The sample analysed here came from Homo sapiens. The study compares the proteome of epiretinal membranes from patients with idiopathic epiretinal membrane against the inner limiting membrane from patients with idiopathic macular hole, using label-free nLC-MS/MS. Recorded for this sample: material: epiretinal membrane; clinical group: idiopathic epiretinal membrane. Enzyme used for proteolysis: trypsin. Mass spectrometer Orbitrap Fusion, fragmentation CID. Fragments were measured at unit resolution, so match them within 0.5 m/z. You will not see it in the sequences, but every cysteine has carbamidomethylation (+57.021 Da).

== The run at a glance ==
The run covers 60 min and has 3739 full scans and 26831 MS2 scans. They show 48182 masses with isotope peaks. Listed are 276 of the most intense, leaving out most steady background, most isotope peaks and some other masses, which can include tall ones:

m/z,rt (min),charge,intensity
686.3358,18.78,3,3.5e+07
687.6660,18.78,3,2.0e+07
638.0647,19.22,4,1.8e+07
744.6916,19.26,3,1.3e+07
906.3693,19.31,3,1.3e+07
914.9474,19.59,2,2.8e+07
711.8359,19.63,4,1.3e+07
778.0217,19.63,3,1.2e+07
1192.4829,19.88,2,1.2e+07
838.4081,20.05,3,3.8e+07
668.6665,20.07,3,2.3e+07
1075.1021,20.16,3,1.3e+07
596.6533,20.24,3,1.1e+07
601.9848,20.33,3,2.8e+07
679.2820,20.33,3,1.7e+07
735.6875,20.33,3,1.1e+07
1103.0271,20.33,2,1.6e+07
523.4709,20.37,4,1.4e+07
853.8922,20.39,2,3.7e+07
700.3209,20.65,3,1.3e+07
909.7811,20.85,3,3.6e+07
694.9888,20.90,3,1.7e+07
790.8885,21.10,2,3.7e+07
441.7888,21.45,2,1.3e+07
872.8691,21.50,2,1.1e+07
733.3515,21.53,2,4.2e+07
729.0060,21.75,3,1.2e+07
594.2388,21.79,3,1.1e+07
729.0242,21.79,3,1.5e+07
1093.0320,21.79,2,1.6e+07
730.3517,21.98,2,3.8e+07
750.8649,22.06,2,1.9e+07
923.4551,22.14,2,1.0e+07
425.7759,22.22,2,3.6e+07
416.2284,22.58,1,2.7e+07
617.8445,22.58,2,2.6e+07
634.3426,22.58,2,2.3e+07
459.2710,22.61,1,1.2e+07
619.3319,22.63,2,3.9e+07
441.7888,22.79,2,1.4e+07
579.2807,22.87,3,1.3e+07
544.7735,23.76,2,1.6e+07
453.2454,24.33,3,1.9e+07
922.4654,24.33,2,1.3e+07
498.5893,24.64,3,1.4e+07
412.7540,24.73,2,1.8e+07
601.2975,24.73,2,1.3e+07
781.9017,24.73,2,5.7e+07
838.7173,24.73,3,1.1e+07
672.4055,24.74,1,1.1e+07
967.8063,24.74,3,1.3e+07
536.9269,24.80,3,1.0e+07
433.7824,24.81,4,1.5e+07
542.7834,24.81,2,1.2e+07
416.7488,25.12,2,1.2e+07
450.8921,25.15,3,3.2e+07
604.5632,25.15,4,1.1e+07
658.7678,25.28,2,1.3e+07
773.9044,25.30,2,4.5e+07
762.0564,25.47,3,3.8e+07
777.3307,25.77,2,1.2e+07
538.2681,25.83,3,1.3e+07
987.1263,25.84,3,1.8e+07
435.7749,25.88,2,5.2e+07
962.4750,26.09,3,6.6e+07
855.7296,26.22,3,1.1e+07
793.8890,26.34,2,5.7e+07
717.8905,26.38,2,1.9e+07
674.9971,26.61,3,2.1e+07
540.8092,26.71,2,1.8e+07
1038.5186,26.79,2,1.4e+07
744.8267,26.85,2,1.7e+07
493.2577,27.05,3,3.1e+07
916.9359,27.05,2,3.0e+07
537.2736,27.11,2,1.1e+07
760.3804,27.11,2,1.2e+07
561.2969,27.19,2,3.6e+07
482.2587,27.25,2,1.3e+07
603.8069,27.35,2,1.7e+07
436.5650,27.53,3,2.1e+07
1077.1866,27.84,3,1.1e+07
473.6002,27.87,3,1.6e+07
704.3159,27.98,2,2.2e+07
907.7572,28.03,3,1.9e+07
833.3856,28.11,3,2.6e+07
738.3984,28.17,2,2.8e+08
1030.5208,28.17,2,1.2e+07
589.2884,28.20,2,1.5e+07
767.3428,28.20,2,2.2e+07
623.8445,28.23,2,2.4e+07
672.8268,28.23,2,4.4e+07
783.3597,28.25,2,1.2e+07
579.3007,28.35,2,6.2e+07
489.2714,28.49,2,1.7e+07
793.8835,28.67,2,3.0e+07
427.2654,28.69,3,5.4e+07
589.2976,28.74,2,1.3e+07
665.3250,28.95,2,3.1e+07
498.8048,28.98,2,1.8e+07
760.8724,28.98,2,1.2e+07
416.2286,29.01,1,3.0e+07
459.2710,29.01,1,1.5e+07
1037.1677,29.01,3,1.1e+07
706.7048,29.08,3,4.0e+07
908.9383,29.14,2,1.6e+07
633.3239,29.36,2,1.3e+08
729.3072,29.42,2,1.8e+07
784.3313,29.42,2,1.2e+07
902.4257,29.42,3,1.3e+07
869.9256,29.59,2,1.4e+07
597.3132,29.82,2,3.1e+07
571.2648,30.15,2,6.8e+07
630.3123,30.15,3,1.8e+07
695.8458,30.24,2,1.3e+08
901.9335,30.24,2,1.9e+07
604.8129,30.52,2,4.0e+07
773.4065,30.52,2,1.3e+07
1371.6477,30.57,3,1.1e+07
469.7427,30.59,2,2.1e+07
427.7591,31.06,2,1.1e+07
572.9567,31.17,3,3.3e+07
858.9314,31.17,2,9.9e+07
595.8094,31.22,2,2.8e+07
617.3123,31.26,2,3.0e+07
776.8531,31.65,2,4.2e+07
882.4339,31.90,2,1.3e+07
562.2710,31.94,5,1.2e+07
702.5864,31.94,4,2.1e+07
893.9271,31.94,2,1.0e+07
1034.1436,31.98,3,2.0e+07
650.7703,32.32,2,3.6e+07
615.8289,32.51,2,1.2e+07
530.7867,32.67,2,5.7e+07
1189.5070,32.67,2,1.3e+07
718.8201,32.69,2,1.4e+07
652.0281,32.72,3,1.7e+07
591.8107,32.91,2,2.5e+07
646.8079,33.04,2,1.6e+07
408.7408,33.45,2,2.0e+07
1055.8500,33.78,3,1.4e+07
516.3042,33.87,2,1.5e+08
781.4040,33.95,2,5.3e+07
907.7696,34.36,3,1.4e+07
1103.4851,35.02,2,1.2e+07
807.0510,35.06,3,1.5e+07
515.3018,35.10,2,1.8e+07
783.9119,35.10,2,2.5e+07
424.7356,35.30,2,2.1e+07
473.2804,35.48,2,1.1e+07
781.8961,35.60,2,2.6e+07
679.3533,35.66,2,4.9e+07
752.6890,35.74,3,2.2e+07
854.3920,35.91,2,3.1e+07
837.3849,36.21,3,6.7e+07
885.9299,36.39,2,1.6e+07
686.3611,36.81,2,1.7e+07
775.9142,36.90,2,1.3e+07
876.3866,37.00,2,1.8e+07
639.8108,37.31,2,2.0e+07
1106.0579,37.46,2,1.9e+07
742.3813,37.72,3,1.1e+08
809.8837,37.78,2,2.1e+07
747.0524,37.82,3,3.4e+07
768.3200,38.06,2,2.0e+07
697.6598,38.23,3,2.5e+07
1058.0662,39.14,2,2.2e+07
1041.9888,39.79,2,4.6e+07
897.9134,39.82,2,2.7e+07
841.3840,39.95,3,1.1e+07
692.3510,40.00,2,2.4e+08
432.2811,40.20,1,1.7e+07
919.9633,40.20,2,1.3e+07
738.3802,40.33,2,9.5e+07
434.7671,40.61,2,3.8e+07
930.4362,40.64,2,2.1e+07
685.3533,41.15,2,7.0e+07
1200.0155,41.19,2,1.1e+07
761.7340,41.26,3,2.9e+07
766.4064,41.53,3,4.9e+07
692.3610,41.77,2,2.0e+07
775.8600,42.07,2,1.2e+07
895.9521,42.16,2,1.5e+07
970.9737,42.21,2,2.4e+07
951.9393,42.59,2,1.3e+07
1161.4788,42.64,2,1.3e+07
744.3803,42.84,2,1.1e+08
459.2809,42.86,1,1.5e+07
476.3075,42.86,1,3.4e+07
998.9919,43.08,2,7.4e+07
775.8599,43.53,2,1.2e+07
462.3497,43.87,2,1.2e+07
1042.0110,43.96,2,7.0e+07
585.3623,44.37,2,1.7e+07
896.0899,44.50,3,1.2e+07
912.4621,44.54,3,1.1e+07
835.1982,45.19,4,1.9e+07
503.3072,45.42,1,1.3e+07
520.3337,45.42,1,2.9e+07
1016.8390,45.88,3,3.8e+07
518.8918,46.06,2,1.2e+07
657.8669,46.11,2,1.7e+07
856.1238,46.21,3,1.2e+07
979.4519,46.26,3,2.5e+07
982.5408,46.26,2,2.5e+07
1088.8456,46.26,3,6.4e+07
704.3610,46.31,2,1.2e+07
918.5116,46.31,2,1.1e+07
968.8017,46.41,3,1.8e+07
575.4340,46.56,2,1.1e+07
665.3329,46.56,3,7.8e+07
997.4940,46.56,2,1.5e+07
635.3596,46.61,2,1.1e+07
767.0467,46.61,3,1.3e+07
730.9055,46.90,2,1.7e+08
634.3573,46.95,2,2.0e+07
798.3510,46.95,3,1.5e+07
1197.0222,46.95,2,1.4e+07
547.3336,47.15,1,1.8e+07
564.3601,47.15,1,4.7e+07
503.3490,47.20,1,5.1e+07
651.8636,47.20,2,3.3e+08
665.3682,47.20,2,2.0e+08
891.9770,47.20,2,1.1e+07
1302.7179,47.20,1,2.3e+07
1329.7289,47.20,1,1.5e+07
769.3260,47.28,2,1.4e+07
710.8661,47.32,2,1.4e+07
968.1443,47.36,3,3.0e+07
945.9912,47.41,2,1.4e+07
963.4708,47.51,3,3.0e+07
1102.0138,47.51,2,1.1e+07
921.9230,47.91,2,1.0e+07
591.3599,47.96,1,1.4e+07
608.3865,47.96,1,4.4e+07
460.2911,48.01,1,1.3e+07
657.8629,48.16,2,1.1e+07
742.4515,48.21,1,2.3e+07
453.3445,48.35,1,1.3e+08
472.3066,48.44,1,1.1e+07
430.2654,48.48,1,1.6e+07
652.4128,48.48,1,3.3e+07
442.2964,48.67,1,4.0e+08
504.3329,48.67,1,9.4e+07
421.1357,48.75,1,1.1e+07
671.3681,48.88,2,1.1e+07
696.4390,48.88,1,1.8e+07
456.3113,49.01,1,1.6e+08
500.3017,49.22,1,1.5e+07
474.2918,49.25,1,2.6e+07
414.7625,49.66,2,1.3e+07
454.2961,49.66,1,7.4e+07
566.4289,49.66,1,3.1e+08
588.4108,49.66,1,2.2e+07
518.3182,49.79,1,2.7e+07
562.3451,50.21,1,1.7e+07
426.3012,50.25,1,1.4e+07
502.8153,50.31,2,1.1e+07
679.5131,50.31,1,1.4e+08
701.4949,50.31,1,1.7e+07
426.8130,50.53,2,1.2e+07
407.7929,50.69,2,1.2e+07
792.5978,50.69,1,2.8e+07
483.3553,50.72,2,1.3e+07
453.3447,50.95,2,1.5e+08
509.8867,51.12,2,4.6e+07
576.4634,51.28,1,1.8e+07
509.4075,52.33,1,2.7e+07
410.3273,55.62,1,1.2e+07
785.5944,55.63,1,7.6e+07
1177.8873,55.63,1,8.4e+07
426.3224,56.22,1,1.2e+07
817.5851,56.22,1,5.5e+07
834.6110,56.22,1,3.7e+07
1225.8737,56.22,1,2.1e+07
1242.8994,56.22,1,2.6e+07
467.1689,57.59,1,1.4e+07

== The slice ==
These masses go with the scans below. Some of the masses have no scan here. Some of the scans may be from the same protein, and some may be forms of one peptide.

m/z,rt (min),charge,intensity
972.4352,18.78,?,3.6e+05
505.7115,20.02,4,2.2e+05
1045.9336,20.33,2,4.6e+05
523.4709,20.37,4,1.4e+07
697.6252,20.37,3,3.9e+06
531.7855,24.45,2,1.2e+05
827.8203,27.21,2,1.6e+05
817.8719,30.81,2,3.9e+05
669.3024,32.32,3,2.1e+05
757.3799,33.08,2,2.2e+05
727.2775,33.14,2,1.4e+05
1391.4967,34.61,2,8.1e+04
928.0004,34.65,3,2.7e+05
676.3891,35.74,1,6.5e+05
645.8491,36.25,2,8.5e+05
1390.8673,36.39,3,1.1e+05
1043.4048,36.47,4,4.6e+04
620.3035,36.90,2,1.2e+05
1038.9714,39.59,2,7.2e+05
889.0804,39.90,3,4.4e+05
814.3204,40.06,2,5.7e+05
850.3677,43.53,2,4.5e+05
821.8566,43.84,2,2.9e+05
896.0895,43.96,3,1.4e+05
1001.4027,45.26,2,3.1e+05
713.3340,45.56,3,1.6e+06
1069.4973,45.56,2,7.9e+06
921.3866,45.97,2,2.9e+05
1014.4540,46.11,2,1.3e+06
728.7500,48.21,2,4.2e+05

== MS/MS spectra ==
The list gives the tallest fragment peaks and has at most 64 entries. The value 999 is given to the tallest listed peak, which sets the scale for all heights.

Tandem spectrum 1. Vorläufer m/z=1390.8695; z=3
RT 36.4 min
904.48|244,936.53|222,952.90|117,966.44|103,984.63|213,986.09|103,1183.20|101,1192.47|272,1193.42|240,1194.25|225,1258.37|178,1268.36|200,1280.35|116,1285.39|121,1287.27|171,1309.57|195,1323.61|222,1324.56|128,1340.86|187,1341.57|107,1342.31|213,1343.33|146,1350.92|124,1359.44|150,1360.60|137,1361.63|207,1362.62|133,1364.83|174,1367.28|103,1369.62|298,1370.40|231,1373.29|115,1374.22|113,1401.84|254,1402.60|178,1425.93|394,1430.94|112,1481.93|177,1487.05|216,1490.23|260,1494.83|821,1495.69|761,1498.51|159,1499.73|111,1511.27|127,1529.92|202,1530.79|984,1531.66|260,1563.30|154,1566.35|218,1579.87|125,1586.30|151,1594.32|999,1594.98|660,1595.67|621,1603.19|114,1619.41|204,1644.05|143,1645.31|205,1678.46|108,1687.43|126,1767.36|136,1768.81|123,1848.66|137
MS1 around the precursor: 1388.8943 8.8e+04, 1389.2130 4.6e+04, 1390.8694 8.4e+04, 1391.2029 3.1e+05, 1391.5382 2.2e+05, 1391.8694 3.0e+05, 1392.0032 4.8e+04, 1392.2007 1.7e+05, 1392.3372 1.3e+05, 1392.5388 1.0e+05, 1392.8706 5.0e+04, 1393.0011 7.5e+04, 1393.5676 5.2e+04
Peak assignments: y9 1192.47, y19²⁺ 1258.37, y21²⁺ +TE 1373.29, y22²⁺ +G 1401.84, y23²⁺ +W 1494.83, y26²⁺ +GAA 1594.32, y27²⁺ +V 1644.05, y28²⁺ +S 1687.43, y29²⁺ +C 1767.36, b12 1369.62, b25²⁺ 1490.23, b27²⁺ +PE 1603.19, y7 or b8-H2O 966.44, y15²⁺ or b8 984.63, y9 13C 1193.42
Proposed peptide: MDACCCSVGAAWGTEECEECPM[+15.9949]RNTPEYEELCPR
Confidence: 90%

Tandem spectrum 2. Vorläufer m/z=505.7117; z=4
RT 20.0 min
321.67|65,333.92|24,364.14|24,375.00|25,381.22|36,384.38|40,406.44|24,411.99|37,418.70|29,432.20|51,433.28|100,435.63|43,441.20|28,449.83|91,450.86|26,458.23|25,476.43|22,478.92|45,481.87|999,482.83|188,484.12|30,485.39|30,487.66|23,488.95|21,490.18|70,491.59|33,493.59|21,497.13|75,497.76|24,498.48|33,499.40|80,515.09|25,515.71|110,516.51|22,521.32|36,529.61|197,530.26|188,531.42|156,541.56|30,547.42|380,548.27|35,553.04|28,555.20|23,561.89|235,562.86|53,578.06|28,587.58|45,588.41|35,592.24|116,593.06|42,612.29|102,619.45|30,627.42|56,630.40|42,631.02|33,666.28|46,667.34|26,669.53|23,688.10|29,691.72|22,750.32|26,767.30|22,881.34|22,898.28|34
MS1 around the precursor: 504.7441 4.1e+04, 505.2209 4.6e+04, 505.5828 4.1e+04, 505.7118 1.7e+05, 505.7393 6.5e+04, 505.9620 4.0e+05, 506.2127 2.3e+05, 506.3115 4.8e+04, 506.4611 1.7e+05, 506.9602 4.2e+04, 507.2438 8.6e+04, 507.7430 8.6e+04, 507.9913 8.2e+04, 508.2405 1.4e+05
Peak assignments: y3 +PCR 432.20, y5 +PH 666.28, y7²⁺ +AQ 433.28, y8²⁺ +P 481.87, y9²⁺ +C 561.89, y13³⁺ 547.42, y15³⁺ +GH 612.29, b3 +WGH 381.22, b6 +PCE 767.30, b7 +M 898.28, b7²⁺ 449.83, b8²⁺ +C 529.61, y5 13C 667.34
Proposed peptide: WGHPCEMCPAQPHPCR
Confidence: 99%

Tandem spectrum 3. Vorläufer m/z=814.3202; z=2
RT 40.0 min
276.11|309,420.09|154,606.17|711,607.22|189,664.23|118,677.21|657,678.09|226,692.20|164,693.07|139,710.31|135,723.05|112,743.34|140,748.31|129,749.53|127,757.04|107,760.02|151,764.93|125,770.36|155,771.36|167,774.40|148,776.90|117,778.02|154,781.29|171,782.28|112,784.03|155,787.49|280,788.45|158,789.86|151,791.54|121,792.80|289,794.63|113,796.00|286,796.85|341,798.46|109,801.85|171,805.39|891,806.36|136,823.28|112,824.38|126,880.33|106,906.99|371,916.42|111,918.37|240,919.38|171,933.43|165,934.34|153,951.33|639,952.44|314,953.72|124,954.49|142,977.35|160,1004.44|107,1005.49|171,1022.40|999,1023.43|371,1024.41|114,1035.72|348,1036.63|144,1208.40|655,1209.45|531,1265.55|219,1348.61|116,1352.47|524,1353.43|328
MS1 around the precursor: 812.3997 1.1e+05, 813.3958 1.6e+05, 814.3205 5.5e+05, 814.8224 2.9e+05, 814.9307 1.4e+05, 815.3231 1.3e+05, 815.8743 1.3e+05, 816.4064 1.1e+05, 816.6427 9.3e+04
Peak assignments: y2 +PC 276.11, y4 +GS 420.09, y5 +W 606.17, y6 +A 677.21, y7 +A 748.31, y9 +LG 918.37, y10 +S 1005.49, b6 710.31, b7 +L 823.28, b8 +G 880.33, b9 +A 951.33, b10 +A 1022.40, b11 +W 1208.40, b12 +G 1265.55, b13 +S 1352.47, b6-H2O 692.20, b10-H2O 1004.44, y5 13C 607.22, y6 13C 678.09, y9 13C 919.38, b9 13C 952.44, b10 13C 1023.43, b11 13C 1209.45, b13 13C 1353.43
Proposed peptide: SQCCSSLGAAWGSPC
Confidence: 99%

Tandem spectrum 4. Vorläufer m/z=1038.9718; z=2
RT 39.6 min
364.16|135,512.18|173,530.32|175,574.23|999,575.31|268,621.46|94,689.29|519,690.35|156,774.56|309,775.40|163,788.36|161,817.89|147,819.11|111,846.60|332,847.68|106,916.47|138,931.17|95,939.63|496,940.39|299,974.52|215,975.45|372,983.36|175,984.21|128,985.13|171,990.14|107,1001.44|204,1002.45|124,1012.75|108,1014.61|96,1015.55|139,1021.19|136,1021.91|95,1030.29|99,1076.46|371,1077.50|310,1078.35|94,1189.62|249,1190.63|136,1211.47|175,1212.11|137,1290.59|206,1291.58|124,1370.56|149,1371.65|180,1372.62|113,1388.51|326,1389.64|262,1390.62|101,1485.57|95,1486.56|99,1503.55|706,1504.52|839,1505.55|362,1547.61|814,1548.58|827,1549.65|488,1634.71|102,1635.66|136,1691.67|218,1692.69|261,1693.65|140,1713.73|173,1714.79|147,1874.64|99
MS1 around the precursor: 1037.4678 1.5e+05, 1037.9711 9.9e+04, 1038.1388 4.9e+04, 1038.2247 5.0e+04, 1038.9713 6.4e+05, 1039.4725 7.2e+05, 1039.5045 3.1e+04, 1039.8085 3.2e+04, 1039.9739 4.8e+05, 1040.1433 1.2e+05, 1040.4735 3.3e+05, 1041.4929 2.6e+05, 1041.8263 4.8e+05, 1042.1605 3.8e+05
Peak assignments: y3 +CGK 364.16, y5 +PI 574.23, y6 +D 689.29, y7 +V 788.36, y8 +Q 916.47, y9 +C 1076.46, y10 +L 1189.62, y11 +T 1290.59, y13 +PC 1547.61, y13²⁺ 774.56, y14 +S 1634.71, y14²⁺ 817.89, y15 +G 1691.67, y15²⁺ 846.60, y16²⁺ +W 939.63, b6 530.32, b10 1001.44, b13 +CQV 1388.51, b14 +D 1503.55, b16 +PI 1713.73, b6-H2O 512.18, b10-H2O 983.36, b13-H2O 1370.56, b14-H2O 1485.57, b14-NH3 1486.56, y5 13C 575.31, y6 13C 690.35, b10-H2O 13C 984.21, b10 13C 1002.45, y9 13C 1077.50, y10 13C 1190.63, y11 13C 1291.58, b13 13C 1389.64, y13 13C 1548.58, y15 13C 1692.69, b16 13C 1714.79
Proposed peptide: GAAWGSPCTLCQVDPICGK
Confidence: 99%

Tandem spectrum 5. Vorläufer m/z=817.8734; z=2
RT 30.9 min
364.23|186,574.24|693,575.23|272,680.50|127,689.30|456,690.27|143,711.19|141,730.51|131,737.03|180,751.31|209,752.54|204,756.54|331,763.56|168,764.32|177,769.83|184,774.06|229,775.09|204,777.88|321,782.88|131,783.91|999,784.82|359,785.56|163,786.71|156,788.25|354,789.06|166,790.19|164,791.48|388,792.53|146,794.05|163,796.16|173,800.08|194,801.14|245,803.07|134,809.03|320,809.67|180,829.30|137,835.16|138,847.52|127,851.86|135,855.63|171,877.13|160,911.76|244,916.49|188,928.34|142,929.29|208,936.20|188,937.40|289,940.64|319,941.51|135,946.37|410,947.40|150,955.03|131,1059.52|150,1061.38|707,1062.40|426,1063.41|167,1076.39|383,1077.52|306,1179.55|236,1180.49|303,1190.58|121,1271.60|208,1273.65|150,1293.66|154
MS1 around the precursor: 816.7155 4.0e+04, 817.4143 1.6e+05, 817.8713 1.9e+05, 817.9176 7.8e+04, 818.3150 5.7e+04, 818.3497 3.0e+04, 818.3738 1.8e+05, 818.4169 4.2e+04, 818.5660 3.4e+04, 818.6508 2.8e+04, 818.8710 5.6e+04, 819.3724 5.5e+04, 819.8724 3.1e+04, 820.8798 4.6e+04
Relative to scan 4, this peptide measures about 442.20 Da lighter. Shared peaks include scan 4's y3, y5, y6, y7, y8 and y9. Shifted by that mass: that scan's b13 to 946.37 (b8 here), b14 to 1061.38 (b9 here), b16 to 1271.60 (b11 here).
Peak assignments: y3 +CGK 364.23, y5 +PI 574.24, y6 +D 689.30, y7 +V 788.25, y8 +Q 916.49, y9 +C 1076.39, b8 946.37, b9 +D 1061.38, b11 +PI 1271.60, b7-H2O 829.30, b8-H2O 928.34, b8-NH3 929.29, parent-H2O²⁺ 809.03, y5 13C 575.23, y6 13C 690.27, y7 13C 789.06, b8 13C 947.40, b9 13C 1062.40, y9 13C 1077.52
Proposed peptide: SPCTLCQVDPICGK
Confidence: 99%

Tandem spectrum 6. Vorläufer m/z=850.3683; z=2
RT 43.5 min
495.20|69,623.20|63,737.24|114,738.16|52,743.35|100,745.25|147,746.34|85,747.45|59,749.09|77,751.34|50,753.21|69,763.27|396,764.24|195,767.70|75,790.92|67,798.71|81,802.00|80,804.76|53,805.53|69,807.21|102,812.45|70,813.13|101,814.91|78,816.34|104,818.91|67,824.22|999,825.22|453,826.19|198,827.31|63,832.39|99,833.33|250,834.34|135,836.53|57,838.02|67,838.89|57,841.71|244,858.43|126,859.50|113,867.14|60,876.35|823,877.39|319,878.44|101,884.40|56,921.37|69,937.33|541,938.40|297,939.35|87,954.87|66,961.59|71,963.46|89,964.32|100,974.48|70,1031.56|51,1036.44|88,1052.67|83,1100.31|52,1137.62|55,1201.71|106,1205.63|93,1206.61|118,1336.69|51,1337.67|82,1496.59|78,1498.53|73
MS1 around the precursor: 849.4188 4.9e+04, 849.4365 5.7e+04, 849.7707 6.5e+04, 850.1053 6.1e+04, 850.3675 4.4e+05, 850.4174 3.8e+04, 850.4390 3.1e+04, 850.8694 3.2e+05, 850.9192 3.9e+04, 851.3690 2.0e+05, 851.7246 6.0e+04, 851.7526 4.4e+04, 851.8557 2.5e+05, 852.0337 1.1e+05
Peak assignments: y4 495.20, y5 +Q 623.20, y6 +N 737.24, y7 +S 824.22, y8 +I 937.33, y9 +V 1036.44, b7 763.27, b8 +I 876.35, b9 +S 963.46, b11 +NQ 1205.63, b12 +M 1336.69, b13 +C 1496.59, y7-NH3 807.21, b7-H2O 745.25, b8-H2O 858.43, y6 13C 738.16, b7-H2O 13C 746.34, b7 13C 764.24, y7 13C 825.22, b8 13C 877.39, y8 13C 938.40
Proposed peptide: TGPCFTVISNQMCQG
Confidence: 99%

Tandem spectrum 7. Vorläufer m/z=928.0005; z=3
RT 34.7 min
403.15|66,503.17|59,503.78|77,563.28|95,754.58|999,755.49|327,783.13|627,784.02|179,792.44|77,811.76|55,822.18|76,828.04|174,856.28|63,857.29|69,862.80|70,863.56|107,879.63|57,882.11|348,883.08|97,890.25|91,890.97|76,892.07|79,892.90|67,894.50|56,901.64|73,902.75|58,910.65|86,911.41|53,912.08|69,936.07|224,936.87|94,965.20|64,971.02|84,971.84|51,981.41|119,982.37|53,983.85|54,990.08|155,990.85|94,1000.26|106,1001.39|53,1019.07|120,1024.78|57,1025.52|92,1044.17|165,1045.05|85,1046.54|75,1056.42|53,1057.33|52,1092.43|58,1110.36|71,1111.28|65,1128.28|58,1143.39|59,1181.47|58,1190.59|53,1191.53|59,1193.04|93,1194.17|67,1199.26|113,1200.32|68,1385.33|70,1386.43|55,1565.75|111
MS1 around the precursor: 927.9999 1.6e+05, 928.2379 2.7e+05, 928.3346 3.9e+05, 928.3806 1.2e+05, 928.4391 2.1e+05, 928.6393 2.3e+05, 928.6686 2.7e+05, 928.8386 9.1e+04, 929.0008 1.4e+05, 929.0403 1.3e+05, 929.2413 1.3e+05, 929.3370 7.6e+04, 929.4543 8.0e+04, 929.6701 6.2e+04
Peak assignments: y3 +PMR 403.15, y4 +C 563.28, y12²⁺ 792.44, y14²⁺ +AA 863.56, y15²⁺ +G 892.07, b8 1000.26, b10 +GA 1128.28, b11 +A 1199.26, b12 +W 1385.33, b20²⁺ 1190.59, y8-H2O 1092.43, y13²⁺ or b15-H2O²⁺ 828.04, y7 or b17²⁺ 981.41, b8 13C 1001.39, b11 13C 1200.32, b12 13C 1386.43
Proposed peptide: M[+15.9949]DACCCSVGAAWGTEECEECPMR
Confidence: 90%

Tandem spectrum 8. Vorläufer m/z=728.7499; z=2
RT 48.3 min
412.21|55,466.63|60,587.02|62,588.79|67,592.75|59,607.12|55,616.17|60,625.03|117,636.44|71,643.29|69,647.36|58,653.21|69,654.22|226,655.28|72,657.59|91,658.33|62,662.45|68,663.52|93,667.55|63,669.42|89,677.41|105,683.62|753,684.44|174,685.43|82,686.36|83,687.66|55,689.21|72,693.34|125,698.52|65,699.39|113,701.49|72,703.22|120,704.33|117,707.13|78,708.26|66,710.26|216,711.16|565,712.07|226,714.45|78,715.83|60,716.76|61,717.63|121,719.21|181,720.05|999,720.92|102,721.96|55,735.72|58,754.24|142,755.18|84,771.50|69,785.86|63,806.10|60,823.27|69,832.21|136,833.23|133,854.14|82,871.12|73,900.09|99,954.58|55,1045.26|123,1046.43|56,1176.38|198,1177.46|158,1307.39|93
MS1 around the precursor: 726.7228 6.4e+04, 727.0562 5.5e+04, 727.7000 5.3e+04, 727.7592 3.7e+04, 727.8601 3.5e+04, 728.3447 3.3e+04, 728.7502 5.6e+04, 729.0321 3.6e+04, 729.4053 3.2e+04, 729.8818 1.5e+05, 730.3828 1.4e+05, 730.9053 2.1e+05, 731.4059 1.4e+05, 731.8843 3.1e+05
Peak assignments: y3 +MMM 412.21, y5 +GF 616.17, y6 +S 703.22, y7 +E 832.21, b5 625.03, b6 +E 754.24, b9 +SGF 1045.26, b10 +M 1176.38, b11 +M 1307.39, b5-H2O 607.12, b7-H2O 823.27, parent-H2O²⁺ 720.05, b6 13C 755.18, b9 13C 1046.43, b10 13C 1177.46
Proposed peptide: CDEGYESGFMMM
Confidence: 99%

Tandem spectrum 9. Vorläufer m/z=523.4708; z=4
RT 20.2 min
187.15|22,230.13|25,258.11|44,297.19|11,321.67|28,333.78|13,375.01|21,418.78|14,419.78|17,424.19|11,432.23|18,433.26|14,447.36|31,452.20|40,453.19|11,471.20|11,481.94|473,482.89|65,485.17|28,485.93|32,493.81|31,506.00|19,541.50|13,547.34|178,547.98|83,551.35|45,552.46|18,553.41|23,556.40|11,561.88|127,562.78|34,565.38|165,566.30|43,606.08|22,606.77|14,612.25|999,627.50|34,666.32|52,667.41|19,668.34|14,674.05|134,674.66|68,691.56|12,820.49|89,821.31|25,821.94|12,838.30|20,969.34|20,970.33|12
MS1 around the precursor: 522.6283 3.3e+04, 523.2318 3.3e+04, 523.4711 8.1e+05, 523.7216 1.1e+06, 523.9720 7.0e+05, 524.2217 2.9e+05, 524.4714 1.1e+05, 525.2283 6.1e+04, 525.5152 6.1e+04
Compared with scan 2, the neutral mass is about 71.04 Da heavier. Shared peaks include scan 2's y5, y8²⁺, y9²⁺, y13³⁺ and y15³⁺. Shifted by that mass, divided by the ion's charge: that scan's b3 to 452.20 (b4 here), b6 to 838.30 (b7 here), b7²⁺ to 485.17 (b8²⁺ here), b8²⁺ to 565.38 (b9²⁺ here).
Peak assignments: y5 666.32, y8²⁺ +PAQ 481.94, y8³⁺ 321.67, y9²⁺ +C 561.88, y9³⁺ 375.01, y10²⁺ +M 627.50, y13²⁺ +PCE 820.49, y13³⁺ 547.34, y15³⁺ +GH 612.25, y16³⁺ +W 674.05, b2 +AW 258.11, b4 +GH 452.20, b7 +PCE 838.30, b8²⁺ +M 485.17, b9²⁺ +C 565.38, y4-H2O 551.35, a2 230.13, b4 13C 453.19, y4-H2O 13C 552.46, y5 13C 667.41
Proposed peptide: AWGHPCEMCPAQPHPCR
Confidence: 99%

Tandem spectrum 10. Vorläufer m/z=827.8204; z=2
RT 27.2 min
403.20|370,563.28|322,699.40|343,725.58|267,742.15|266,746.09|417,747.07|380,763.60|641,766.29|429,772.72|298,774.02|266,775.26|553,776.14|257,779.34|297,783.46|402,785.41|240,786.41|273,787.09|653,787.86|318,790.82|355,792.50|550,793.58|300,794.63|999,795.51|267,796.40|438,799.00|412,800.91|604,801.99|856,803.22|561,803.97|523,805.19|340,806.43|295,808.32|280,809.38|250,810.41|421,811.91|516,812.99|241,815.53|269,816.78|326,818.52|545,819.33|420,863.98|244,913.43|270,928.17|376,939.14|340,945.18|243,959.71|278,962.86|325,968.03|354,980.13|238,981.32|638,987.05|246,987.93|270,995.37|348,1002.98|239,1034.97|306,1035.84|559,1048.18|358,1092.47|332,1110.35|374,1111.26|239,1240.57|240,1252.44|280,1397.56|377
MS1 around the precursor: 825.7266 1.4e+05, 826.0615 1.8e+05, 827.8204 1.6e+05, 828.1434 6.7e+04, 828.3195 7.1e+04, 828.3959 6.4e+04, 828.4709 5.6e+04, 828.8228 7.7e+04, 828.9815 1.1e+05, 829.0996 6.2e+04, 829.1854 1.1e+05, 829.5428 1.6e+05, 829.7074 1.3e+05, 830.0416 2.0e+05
Against scan 7, the neutral mass is about 1127.35 Da lighter. The peaks in common include scan 7's y3, y4 and y12²⁺.
Peak assignments: y3 +PMR 403.20, y4 +C 563.28, y7 +CEE 981.32, y8 +E 1110.35, y11 +GTE 1397.56, y11²⁺ 699.40, y12²⁺ +W 792.50, b9 1092.47, b10 +C 1252.44, b8-H2O 945.18, parent-H2O²⁺ 818.52, y8 13C 1111.26
Proposed peptide: AWGTEECEECPMR
Confidence: 99%

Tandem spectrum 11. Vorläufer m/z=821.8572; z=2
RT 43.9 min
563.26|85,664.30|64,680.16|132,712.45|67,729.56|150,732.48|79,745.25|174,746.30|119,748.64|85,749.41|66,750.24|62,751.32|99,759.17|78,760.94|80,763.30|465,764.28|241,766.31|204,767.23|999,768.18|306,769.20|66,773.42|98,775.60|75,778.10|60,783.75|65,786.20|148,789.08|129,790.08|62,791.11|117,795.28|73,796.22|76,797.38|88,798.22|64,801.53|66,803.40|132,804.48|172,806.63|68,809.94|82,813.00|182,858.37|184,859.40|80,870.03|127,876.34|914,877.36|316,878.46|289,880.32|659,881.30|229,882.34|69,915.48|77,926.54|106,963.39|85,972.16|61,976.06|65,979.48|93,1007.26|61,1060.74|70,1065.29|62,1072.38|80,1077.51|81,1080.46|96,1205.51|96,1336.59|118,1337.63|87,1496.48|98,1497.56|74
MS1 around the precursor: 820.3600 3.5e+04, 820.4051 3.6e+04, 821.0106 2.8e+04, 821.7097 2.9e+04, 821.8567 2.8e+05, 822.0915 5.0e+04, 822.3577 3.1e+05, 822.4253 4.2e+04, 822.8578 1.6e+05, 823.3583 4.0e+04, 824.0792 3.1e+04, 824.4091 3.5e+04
Compared with scan 6, the neutral mass is about 57.02 Da lighter. Recurring here: scan 6's b7, b8, b9, b11, b12 and b13. Moved by the same mass: scan 6's y6 to 680.16 (y5 here), y7 to 767.23 (y6 here), y8 to 880.32 (y7 here), y9 to 979.48 (y8 here).
Peak assignments: y5 680.16, y6 +S 767.23, y7 +I 880.32, y8 +V 979.48, y9 +T 1080.46, b5 563.26, b6 +T 664.30, b7 +V 763.30, b8 +I 876.34, b9 +S 963.39, b10 +N 1077.51, b11 +Q 1205.51, b12 +M 1336.59, b13 +C 1496.48, b7-H2O 745.25, b8-H2O 858.37, parent-H2O²⁺ 813.00, b7 13C 764.28, y6 13C 768.18, b8-H2O 13C 859.40, b8 13C 877.36, y7 13C 881.30, b12 13C 1337.63, b13 13C 1497.56
Proposed peptide: TGPCFTVISNQMCQ
Confidence: 99%

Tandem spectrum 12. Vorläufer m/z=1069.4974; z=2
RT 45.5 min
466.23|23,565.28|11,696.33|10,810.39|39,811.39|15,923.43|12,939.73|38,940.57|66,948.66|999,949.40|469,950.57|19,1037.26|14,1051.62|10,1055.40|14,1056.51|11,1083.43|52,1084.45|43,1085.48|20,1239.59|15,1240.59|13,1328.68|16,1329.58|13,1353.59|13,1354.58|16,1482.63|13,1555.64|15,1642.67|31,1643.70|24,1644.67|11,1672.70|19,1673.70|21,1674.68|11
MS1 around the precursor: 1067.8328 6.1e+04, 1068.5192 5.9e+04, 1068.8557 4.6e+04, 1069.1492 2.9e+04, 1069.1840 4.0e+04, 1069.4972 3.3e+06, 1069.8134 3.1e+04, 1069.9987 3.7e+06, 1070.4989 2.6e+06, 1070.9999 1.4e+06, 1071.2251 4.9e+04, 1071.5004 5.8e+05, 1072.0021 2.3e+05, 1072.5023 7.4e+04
Peak assignments: y4 466.23, y5 +V 565.28, y6 +M 696.33, y7 +N 810.39, y8 +I 923.43, y9 +C 1083.43, y14 1642.67, y17²⁺ +PGV 948.66, b10 1055.40, b15 1672.70, b14-H2O 1555.64, y7 13C 811.39, b10 13C 1056.51, y9 13C 1084.45, y14 13C 1643.70, b15 13C 1673.70
Proposed peptide: EIPGVCENGVCINMVGSFR
Confidence: 99%

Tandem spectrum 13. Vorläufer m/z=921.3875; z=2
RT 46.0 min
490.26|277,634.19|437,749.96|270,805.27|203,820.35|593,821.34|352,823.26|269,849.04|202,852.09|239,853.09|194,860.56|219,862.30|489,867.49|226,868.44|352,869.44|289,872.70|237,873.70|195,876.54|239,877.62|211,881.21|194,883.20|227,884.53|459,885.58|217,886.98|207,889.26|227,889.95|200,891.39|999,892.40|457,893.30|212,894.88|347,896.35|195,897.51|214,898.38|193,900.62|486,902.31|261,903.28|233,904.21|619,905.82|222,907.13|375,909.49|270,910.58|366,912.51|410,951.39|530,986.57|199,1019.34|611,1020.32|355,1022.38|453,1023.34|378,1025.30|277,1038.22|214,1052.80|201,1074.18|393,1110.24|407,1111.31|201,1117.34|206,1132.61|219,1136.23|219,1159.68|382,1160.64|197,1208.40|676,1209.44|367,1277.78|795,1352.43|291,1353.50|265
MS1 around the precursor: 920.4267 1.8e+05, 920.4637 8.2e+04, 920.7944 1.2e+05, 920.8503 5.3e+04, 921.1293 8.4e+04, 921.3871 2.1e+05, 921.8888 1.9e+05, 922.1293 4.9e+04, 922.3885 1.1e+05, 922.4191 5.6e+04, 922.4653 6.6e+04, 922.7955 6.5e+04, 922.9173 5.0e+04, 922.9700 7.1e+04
Against scan 3, the neutral mass is about 214.13 Da heavier. Recurring here: that scan's b7, b9, b10, b11 and b13. Moved by the same mass: that scan's y2 to 490.26 (y4 here), y4 to 634.19 (y6 here), y5 to 820.35 (y7 here), y6 to 891.39 (y8 here), y9 to 1132.61 (y11 here).
Peak assignments: y4 490.26, y6 +GS 634.19, y7 +W 820.35, y8 +A 891.39, y10 +GA 1019.34, y11 +L 1132.61, b7 823.26, b9 +GA 951.39, b10 +A 1022.38, b11 +W 1208.40, b13 +GS 1352.43, b7-H2O 805.27, b8-H2O 862.30, parent-H2O²⁺ 912.51, y7 13C 821.34, y8 13C 892.40, y10 13C 1020.32, b11 13C 1209.44, b13 13C 1353.50
Proposed peptide: SQCCSSLGAAWGSPCTL
Confidence: 85%

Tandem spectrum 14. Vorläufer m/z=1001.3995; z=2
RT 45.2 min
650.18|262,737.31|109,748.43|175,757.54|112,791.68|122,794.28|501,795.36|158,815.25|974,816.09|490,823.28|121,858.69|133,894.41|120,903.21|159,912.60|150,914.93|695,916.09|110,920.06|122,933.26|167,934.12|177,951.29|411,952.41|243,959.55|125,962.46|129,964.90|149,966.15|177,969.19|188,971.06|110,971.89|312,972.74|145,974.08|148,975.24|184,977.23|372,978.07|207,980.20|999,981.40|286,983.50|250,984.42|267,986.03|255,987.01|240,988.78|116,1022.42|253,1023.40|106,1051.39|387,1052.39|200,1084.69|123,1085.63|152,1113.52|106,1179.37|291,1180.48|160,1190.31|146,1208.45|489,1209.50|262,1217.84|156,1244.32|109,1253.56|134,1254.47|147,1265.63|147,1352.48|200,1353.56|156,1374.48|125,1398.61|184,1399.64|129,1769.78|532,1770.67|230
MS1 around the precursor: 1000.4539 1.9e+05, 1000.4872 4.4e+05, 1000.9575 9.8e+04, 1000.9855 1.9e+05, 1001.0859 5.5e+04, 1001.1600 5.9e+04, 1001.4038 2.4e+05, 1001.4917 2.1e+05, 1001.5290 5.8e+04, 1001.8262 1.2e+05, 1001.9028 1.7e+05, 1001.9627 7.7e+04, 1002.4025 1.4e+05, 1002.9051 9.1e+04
Relative to scan 13, the neutral mass is about 160.02 Da heavier. The peaks in common include that scan's b7, b9, b10, b11 and b13. Moved by the same mass: scan 13's y4 to 650.18 (y5 here), y6 to 794.28 (y7 here), y7 to 980.20 (y8 here), y8 to 1051.39 (y9 here), y10 to 1179.37 (y11 here).
Peak assignments: y5 650.18, y6 +S 737.31, y7 +G 794.28, y8 +W 980.20, y9 +A 1051.39, y11 +GA 1179.37, b7 823.28, b9 +GA 951.29, b10 +A 1022.42, b11 +W 1208.45, b13 +GS 1352.48, b9-H2O 933.26, y7 13C 795.36, b9 13C 952.41, y8 13C 981.40, b10 13C 1023.40, y9 13C 1052.39, y11 13C 1180.48, b11 13C 1209.50, b13 13C 1353.56
Proposed peptide: SQCCSSLGAAWGSPCTLC
Confidence: 90%

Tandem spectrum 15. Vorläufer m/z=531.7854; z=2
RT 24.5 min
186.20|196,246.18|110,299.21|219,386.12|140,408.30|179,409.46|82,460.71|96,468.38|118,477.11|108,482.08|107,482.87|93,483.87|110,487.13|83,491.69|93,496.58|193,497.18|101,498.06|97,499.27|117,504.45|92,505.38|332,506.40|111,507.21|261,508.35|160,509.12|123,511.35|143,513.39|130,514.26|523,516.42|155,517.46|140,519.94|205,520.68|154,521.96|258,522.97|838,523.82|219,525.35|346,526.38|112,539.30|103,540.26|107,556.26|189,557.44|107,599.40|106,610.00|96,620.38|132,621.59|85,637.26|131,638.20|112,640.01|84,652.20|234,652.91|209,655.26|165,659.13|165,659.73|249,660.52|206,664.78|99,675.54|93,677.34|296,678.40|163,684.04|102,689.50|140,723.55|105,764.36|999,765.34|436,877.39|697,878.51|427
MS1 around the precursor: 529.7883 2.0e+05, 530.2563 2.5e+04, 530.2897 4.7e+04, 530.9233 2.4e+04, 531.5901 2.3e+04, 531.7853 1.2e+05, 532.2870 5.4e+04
Peak assignments: y3 +CTK 408.30, y4 +V 507.21, y5 +I 620.38, y6 +G 677.34, y7 +S 764.36, y8 +L 877.39, b2 +GQ 186.20, b3 +L 299.21, b4 +S 386.12, b6 +GI 556.26, b7 +V 655.26, b6-NH3 539.30, b7-H2O 637.26, parent-H2O²⁺ 522.97, y6 13C 678.40, y7 13C 765.34, y8 13C 878.51
Proposed peptide: GQLSGIVCTK
Confidence: 99%

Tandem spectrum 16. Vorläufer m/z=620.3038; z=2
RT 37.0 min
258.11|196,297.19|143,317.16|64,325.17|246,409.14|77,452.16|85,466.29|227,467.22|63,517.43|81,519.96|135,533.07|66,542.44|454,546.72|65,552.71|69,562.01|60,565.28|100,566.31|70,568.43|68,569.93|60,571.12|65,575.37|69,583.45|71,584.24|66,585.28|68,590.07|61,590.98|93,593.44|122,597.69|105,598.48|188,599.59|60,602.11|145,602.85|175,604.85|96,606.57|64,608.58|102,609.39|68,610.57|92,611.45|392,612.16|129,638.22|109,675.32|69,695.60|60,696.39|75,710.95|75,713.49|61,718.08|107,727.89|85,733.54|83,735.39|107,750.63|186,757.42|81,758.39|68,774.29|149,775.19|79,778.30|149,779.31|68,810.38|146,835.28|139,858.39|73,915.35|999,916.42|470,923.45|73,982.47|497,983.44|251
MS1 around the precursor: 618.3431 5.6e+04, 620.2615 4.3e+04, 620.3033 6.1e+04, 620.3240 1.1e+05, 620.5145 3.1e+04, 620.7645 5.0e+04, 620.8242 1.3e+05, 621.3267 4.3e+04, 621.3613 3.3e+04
Compared with scan 12, this peptide measures about 898.39 Da lighter. Shared peaks include that scan's y4, y5, y6, y7 and y8. Shifted by that mass: that scan's b15 to 774.29 (b7 here).
Peak assignments: y3 +SFR 409.14, y4 +G 466.29, y5 +V 565.28, y6 +M 696.39, y7 +N 810.38, y8 +I 923.45, y9²⁺ +C 542.44, b3 +GVC 317.16, b6 +INM 675.32, b7 +V 774.29, b7-NH3 757.42, parent-H2O²⁺ 611.45, y4 13C 467.22, b7 13C 775.19
Proposed peptide: GVCINMVGSFR
Confidence: 99%

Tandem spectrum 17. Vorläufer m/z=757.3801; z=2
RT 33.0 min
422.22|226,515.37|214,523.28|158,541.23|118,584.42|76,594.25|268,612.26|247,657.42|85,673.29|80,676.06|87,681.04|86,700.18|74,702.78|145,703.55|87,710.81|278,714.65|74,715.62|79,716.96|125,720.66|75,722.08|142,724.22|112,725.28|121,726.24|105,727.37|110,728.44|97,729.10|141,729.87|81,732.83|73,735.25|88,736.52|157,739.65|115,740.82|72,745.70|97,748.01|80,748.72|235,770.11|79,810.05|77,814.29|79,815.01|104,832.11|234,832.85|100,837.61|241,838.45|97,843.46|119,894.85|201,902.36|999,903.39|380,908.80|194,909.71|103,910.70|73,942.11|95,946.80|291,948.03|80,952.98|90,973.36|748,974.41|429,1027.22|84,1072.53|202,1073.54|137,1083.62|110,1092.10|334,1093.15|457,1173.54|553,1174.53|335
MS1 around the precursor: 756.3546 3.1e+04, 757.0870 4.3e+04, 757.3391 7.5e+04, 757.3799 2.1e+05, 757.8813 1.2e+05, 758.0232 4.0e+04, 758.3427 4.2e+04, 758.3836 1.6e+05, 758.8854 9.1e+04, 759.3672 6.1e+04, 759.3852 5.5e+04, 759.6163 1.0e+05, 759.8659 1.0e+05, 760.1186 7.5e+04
Peak assignments: y7 902.36, y8 +A 973.36, y9 +V 1072.53, y10 +T 1173.54, b6 541.23, b7 +A 612.26, b6-H2O 523.28, b7-H2O 594.25, y7 13C 903.39, y8 13C 974.41, y9 13C 1073.54, y10 13C 1174.53
Proposed peptide: SPGVTVAPEMCPIR
Confidence: 85%

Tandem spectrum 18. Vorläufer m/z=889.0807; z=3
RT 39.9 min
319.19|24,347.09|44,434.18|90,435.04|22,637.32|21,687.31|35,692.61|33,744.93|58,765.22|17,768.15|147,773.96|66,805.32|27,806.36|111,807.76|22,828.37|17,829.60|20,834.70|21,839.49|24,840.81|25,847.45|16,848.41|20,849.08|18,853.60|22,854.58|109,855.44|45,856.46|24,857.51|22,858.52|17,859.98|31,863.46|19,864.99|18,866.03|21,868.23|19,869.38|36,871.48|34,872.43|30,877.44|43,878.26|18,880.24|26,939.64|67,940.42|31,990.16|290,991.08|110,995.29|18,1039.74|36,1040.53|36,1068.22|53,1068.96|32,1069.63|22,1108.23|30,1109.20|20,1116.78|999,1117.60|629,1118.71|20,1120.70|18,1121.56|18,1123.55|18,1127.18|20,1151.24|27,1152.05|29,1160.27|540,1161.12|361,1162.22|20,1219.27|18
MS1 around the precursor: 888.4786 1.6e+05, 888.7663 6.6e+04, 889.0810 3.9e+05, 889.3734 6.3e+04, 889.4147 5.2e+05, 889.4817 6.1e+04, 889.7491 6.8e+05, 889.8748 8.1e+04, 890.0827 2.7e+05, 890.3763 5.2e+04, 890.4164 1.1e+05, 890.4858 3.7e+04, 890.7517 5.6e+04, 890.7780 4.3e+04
Peak assignments: y14²⁺ 854.58, y16²⁺ +VA 939.64, y17²⁺ +T 990.16, y18²⁺ +V 1039.74, y19²⁺ +G 1068.22, y20²⁺ +P 1116.78, y21²⁺ +S 1160.27, b2 +CW 347.09, b3 +S 434.18, b6 +PGV 687.31, b8-H2O 869.38, a2 319.19, y21-H2O³⁺ or y21-NH3³⁺ 768.15, y7-H2O or y13²⁺ 806.36, b3 13C 435.04
Proposed peptide: CWSPGVTVAPEMCPIRATEDFNK
Confidence: 90%

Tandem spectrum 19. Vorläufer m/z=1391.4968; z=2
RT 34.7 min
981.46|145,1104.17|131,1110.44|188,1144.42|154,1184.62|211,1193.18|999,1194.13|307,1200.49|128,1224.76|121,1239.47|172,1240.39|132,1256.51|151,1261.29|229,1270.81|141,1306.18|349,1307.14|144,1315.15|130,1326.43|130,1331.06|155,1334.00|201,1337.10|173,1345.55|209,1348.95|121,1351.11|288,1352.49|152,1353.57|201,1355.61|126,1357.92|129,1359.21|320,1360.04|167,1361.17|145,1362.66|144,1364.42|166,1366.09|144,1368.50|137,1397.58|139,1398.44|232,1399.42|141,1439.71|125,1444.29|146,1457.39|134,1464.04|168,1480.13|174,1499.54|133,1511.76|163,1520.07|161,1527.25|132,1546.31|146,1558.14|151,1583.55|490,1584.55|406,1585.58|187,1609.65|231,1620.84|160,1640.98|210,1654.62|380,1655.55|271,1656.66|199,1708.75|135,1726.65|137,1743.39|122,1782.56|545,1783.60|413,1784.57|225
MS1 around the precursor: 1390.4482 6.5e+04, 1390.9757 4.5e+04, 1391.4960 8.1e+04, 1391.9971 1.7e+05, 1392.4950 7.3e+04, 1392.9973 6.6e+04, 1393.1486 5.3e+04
Compared with scan 10, the neutral mass is about 1127.35 Da heavier. Shared peaks include that scan's y7, y8 and y11.
Peak assignments: y7 981.46, y8 +E 1110.44, y9 +E 1239.47, y11 +GT 1397.58, y12 +W 1583.55, y13 +A 1654.62, y15 +GA 1782.56, y9 13C 1240.39, y12 13C 1584.55, y13 13C 1655.55, y15 13C 1783.60
Proposed peptide: M[+15.9949]DACCCSVGAAWGTEECEECPMR
Confidence: 90%

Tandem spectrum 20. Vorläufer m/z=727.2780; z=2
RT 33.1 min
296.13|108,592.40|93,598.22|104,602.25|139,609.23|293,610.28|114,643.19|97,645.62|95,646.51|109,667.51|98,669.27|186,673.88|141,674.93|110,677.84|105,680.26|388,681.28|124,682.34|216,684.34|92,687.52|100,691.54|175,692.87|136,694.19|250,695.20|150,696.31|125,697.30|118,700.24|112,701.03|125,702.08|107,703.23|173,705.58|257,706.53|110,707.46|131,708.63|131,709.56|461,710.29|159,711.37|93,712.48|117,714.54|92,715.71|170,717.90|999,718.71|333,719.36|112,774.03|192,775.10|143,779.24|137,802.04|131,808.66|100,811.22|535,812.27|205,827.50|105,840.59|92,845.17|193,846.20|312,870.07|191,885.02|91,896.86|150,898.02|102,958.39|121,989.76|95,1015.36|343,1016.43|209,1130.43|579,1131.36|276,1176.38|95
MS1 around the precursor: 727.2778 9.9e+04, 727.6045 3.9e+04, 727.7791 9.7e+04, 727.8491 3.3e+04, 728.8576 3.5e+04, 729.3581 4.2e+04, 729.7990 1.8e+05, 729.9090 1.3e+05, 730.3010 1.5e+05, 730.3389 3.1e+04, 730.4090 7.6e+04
Peak assignments: y5 609.23, y6 +A 680.26, y7 +M 811.22, y8 +F 958.39, y9 +G 1015.36, y10 +D 1130.43, b5 643.19, b7 +MA 845.17, b10 +SED 1176.38, a2 296.13, parent-H2O²⁺ 717.90, y5 13C 610.28, y6 13C 681.28, y7 13C 812.27, y9 13C 1016.43, y10 13C 1131.36
Proposed peptide: CYDGFMASEDMK
Confidence: 99%

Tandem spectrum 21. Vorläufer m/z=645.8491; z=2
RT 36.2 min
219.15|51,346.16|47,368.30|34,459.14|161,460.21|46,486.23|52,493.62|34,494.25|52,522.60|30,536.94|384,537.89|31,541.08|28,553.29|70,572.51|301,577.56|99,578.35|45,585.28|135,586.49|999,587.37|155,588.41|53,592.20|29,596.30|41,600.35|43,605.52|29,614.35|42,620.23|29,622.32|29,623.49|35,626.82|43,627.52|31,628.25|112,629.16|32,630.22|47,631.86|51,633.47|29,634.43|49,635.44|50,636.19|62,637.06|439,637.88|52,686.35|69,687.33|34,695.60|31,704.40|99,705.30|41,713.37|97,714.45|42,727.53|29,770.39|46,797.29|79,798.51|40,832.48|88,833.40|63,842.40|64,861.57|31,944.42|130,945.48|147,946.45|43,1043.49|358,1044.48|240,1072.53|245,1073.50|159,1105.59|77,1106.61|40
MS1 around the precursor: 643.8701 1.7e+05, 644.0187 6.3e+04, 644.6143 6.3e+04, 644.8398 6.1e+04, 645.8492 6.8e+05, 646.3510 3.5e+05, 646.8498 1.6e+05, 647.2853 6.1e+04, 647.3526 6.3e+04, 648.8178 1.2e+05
Peak assignments: y2 +VT 219.15, y5 +FGA 494.25, y7 +PL 704.40, y8 +K 832.48, y9 +I 945.48, y10 +C 1105.59, y10²⁺ 553.29, b3 +GQC 346.16, b4 +I 459.14, b8 944.42, b10 +GA 1072.53, b10²⁺ 536.94, b11²⁺ +V 586.49, y7-H2O 686.35, parent-H2O²⁺ 637.06, b4 13C 460.21, y7-H2O 13C 687.33, y7 13C 705.30, y9 13C 946.45, b10 13C 1073.50, y10 13C 1106.61
Proposed peptide: GQCIKPLFGAVT
Confidence: 99%

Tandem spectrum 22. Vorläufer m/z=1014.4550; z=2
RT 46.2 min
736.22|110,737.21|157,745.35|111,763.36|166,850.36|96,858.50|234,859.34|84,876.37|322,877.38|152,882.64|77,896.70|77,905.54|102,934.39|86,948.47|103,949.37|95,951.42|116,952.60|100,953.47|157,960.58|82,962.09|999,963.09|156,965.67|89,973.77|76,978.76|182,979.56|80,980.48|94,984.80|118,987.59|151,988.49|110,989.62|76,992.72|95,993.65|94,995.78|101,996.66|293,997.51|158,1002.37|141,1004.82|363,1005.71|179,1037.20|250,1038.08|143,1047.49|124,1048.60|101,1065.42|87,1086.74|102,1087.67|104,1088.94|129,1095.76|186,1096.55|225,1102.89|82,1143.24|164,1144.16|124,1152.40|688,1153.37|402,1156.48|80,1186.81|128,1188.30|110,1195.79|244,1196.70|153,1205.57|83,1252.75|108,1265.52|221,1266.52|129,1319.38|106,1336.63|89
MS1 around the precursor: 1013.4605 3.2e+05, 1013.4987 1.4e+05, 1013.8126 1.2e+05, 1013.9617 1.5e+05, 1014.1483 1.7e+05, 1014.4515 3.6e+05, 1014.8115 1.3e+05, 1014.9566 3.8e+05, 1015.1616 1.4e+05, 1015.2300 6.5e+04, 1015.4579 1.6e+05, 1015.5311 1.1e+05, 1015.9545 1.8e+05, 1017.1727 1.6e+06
Relative to scan 6, the neutral mass is about 328.17 Da heavier. Recurring here: scan 6's b7, b8, b11 and b12. Shifted by that mass: scan 6's y5 to 951.42 (y8 here), y6 to 1065.42 (y9 here), y7 to 1152.40 (y10 here), y8 to 1265.52 (y11 here).
Peak assignments: y8 951.42, y9 +N 1065.42, y10 +S 1152.40, y11 +I 1265.52, b7 763.36, b8 +I 876.37, b11 +SNQ 1205.57, b12 +M 1336.63, b7-H2O 745.35, b8 13C 877.38, y10 13C 1153.37, y11 13C 1266.52
Proposed peptide: TGPCFTVISNQMCQGQLS
Confidence: 90%

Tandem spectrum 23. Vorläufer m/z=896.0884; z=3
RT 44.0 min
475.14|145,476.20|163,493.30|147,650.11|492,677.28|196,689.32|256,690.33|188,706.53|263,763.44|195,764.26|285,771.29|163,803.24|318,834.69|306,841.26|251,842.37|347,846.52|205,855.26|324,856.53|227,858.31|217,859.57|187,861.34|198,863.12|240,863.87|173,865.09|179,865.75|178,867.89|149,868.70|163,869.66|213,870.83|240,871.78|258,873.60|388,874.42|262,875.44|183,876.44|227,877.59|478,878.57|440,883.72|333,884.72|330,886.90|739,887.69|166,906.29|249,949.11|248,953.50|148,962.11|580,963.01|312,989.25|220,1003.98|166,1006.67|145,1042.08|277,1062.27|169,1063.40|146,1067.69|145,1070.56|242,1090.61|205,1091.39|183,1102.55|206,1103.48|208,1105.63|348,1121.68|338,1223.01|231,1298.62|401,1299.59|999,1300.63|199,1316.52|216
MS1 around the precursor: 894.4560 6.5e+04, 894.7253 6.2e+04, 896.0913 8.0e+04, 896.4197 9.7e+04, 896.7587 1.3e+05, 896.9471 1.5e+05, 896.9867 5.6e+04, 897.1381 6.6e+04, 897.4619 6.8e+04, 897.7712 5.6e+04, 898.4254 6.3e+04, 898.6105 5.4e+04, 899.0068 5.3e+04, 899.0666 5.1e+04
Compared with scan 15, this peptide measures about 1623.69 Da heavier. Recurring here: that scan's y6, y7 and y8.
Peak assignments: y6 677.28, y7 +S 764.26, y8 +L 877.59, y16²⁺ 906.29, b8 876.44, b15²⁺ 841.26, b17²⁺ +QL 962.11, b20²⁺ +SGI 1090.61, b8-H2O 858.31, y10 or y19²⁺ 1062.27
Proposed peptide: TGPCFTVISNQMCQGQLSGIVCTK
Confidence: 90%

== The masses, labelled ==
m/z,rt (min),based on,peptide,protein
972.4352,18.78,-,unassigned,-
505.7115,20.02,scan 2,WGHPCEMCPAQPHPCR,FBN1
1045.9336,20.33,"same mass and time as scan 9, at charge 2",AWGHPCEMCPAQPHPCR,FBN1
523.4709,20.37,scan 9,AWGHPCEMCPAQPHPCR,FBN1
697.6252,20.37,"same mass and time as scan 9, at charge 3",AWGHPCEMCPAQPHPCR,FBN1
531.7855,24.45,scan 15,GQLSGIVCTK,FBN1
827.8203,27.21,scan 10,AWGTEECEECPMR,FBN1
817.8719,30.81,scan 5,SPCTLCQVDPICGK,FBN1
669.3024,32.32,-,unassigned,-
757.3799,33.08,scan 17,SPGVTVAPEMCPIR,FBN1
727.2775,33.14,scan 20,CYDGFMASEDMK,FBN1
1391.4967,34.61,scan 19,M[+15.9949]DACCCSVGAAWGTEECEECPMR,FBN1
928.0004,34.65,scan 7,M[+15.9949]DACCCSVGAAWGTEECEECPMR,FBN1
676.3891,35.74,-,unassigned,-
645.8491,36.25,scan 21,GQCIKPLFGAVT,FBN1
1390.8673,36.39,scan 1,MDACCCSVGAAWGTEECEECPM[+15.9949]RNTPEYEELCPR,FBN1
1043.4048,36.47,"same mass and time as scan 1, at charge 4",MDACCCSVGAAWGTEECEECPM[+15.9949]RNTPEYEELCPR,FBN1
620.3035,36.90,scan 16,GVCINMVGSFR,FBN1
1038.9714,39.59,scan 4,GAAWGSPCTLCQVDPICGK,FBN1
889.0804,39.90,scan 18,CWSPGVTVAPEMCPIRATEDFNK,FBN1
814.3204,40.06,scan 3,SQCCSSLGAAWGSPC,FBN1
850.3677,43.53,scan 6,TGPCFTVISNQMCQG,FBN1
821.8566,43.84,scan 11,TGPCFTVISNQMCQ,FBN1
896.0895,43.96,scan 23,TGPCFTVISNQMCQGQLSGIVCTK,FBN1
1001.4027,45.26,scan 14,SQCCSSLGAAWGSPCTLC,FBN1
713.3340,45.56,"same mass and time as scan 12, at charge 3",EIPGVCENGVCINMVGSFR,FBN1
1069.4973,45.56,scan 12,EIPGVCENGVCINMVGSFR,FBN1
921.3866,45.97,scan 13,SQCCSSLGAAWGSPCTL,FBN1
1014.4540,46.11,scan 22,TGPCFTVISNQMCQGQLS,FBN1
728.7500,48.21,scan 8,CDEGYESGFMMM,FBN1

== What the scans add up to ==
- Scans 1, 2, 3, 4, 5, 6, 7, 8, 9, 10, 11, 12, 13, 14, 15, 16, 17, 18, 19, 20, 21, 22 and 23: 22 peptides of Fibrillin-1 (FBN1, P35555). These scans cover residues 183-206, 216-232, 365-387, 668-679, 873-898, 977-1010, 1097-1108, 1265-1276 and 1772-1790 of its 2871 residues.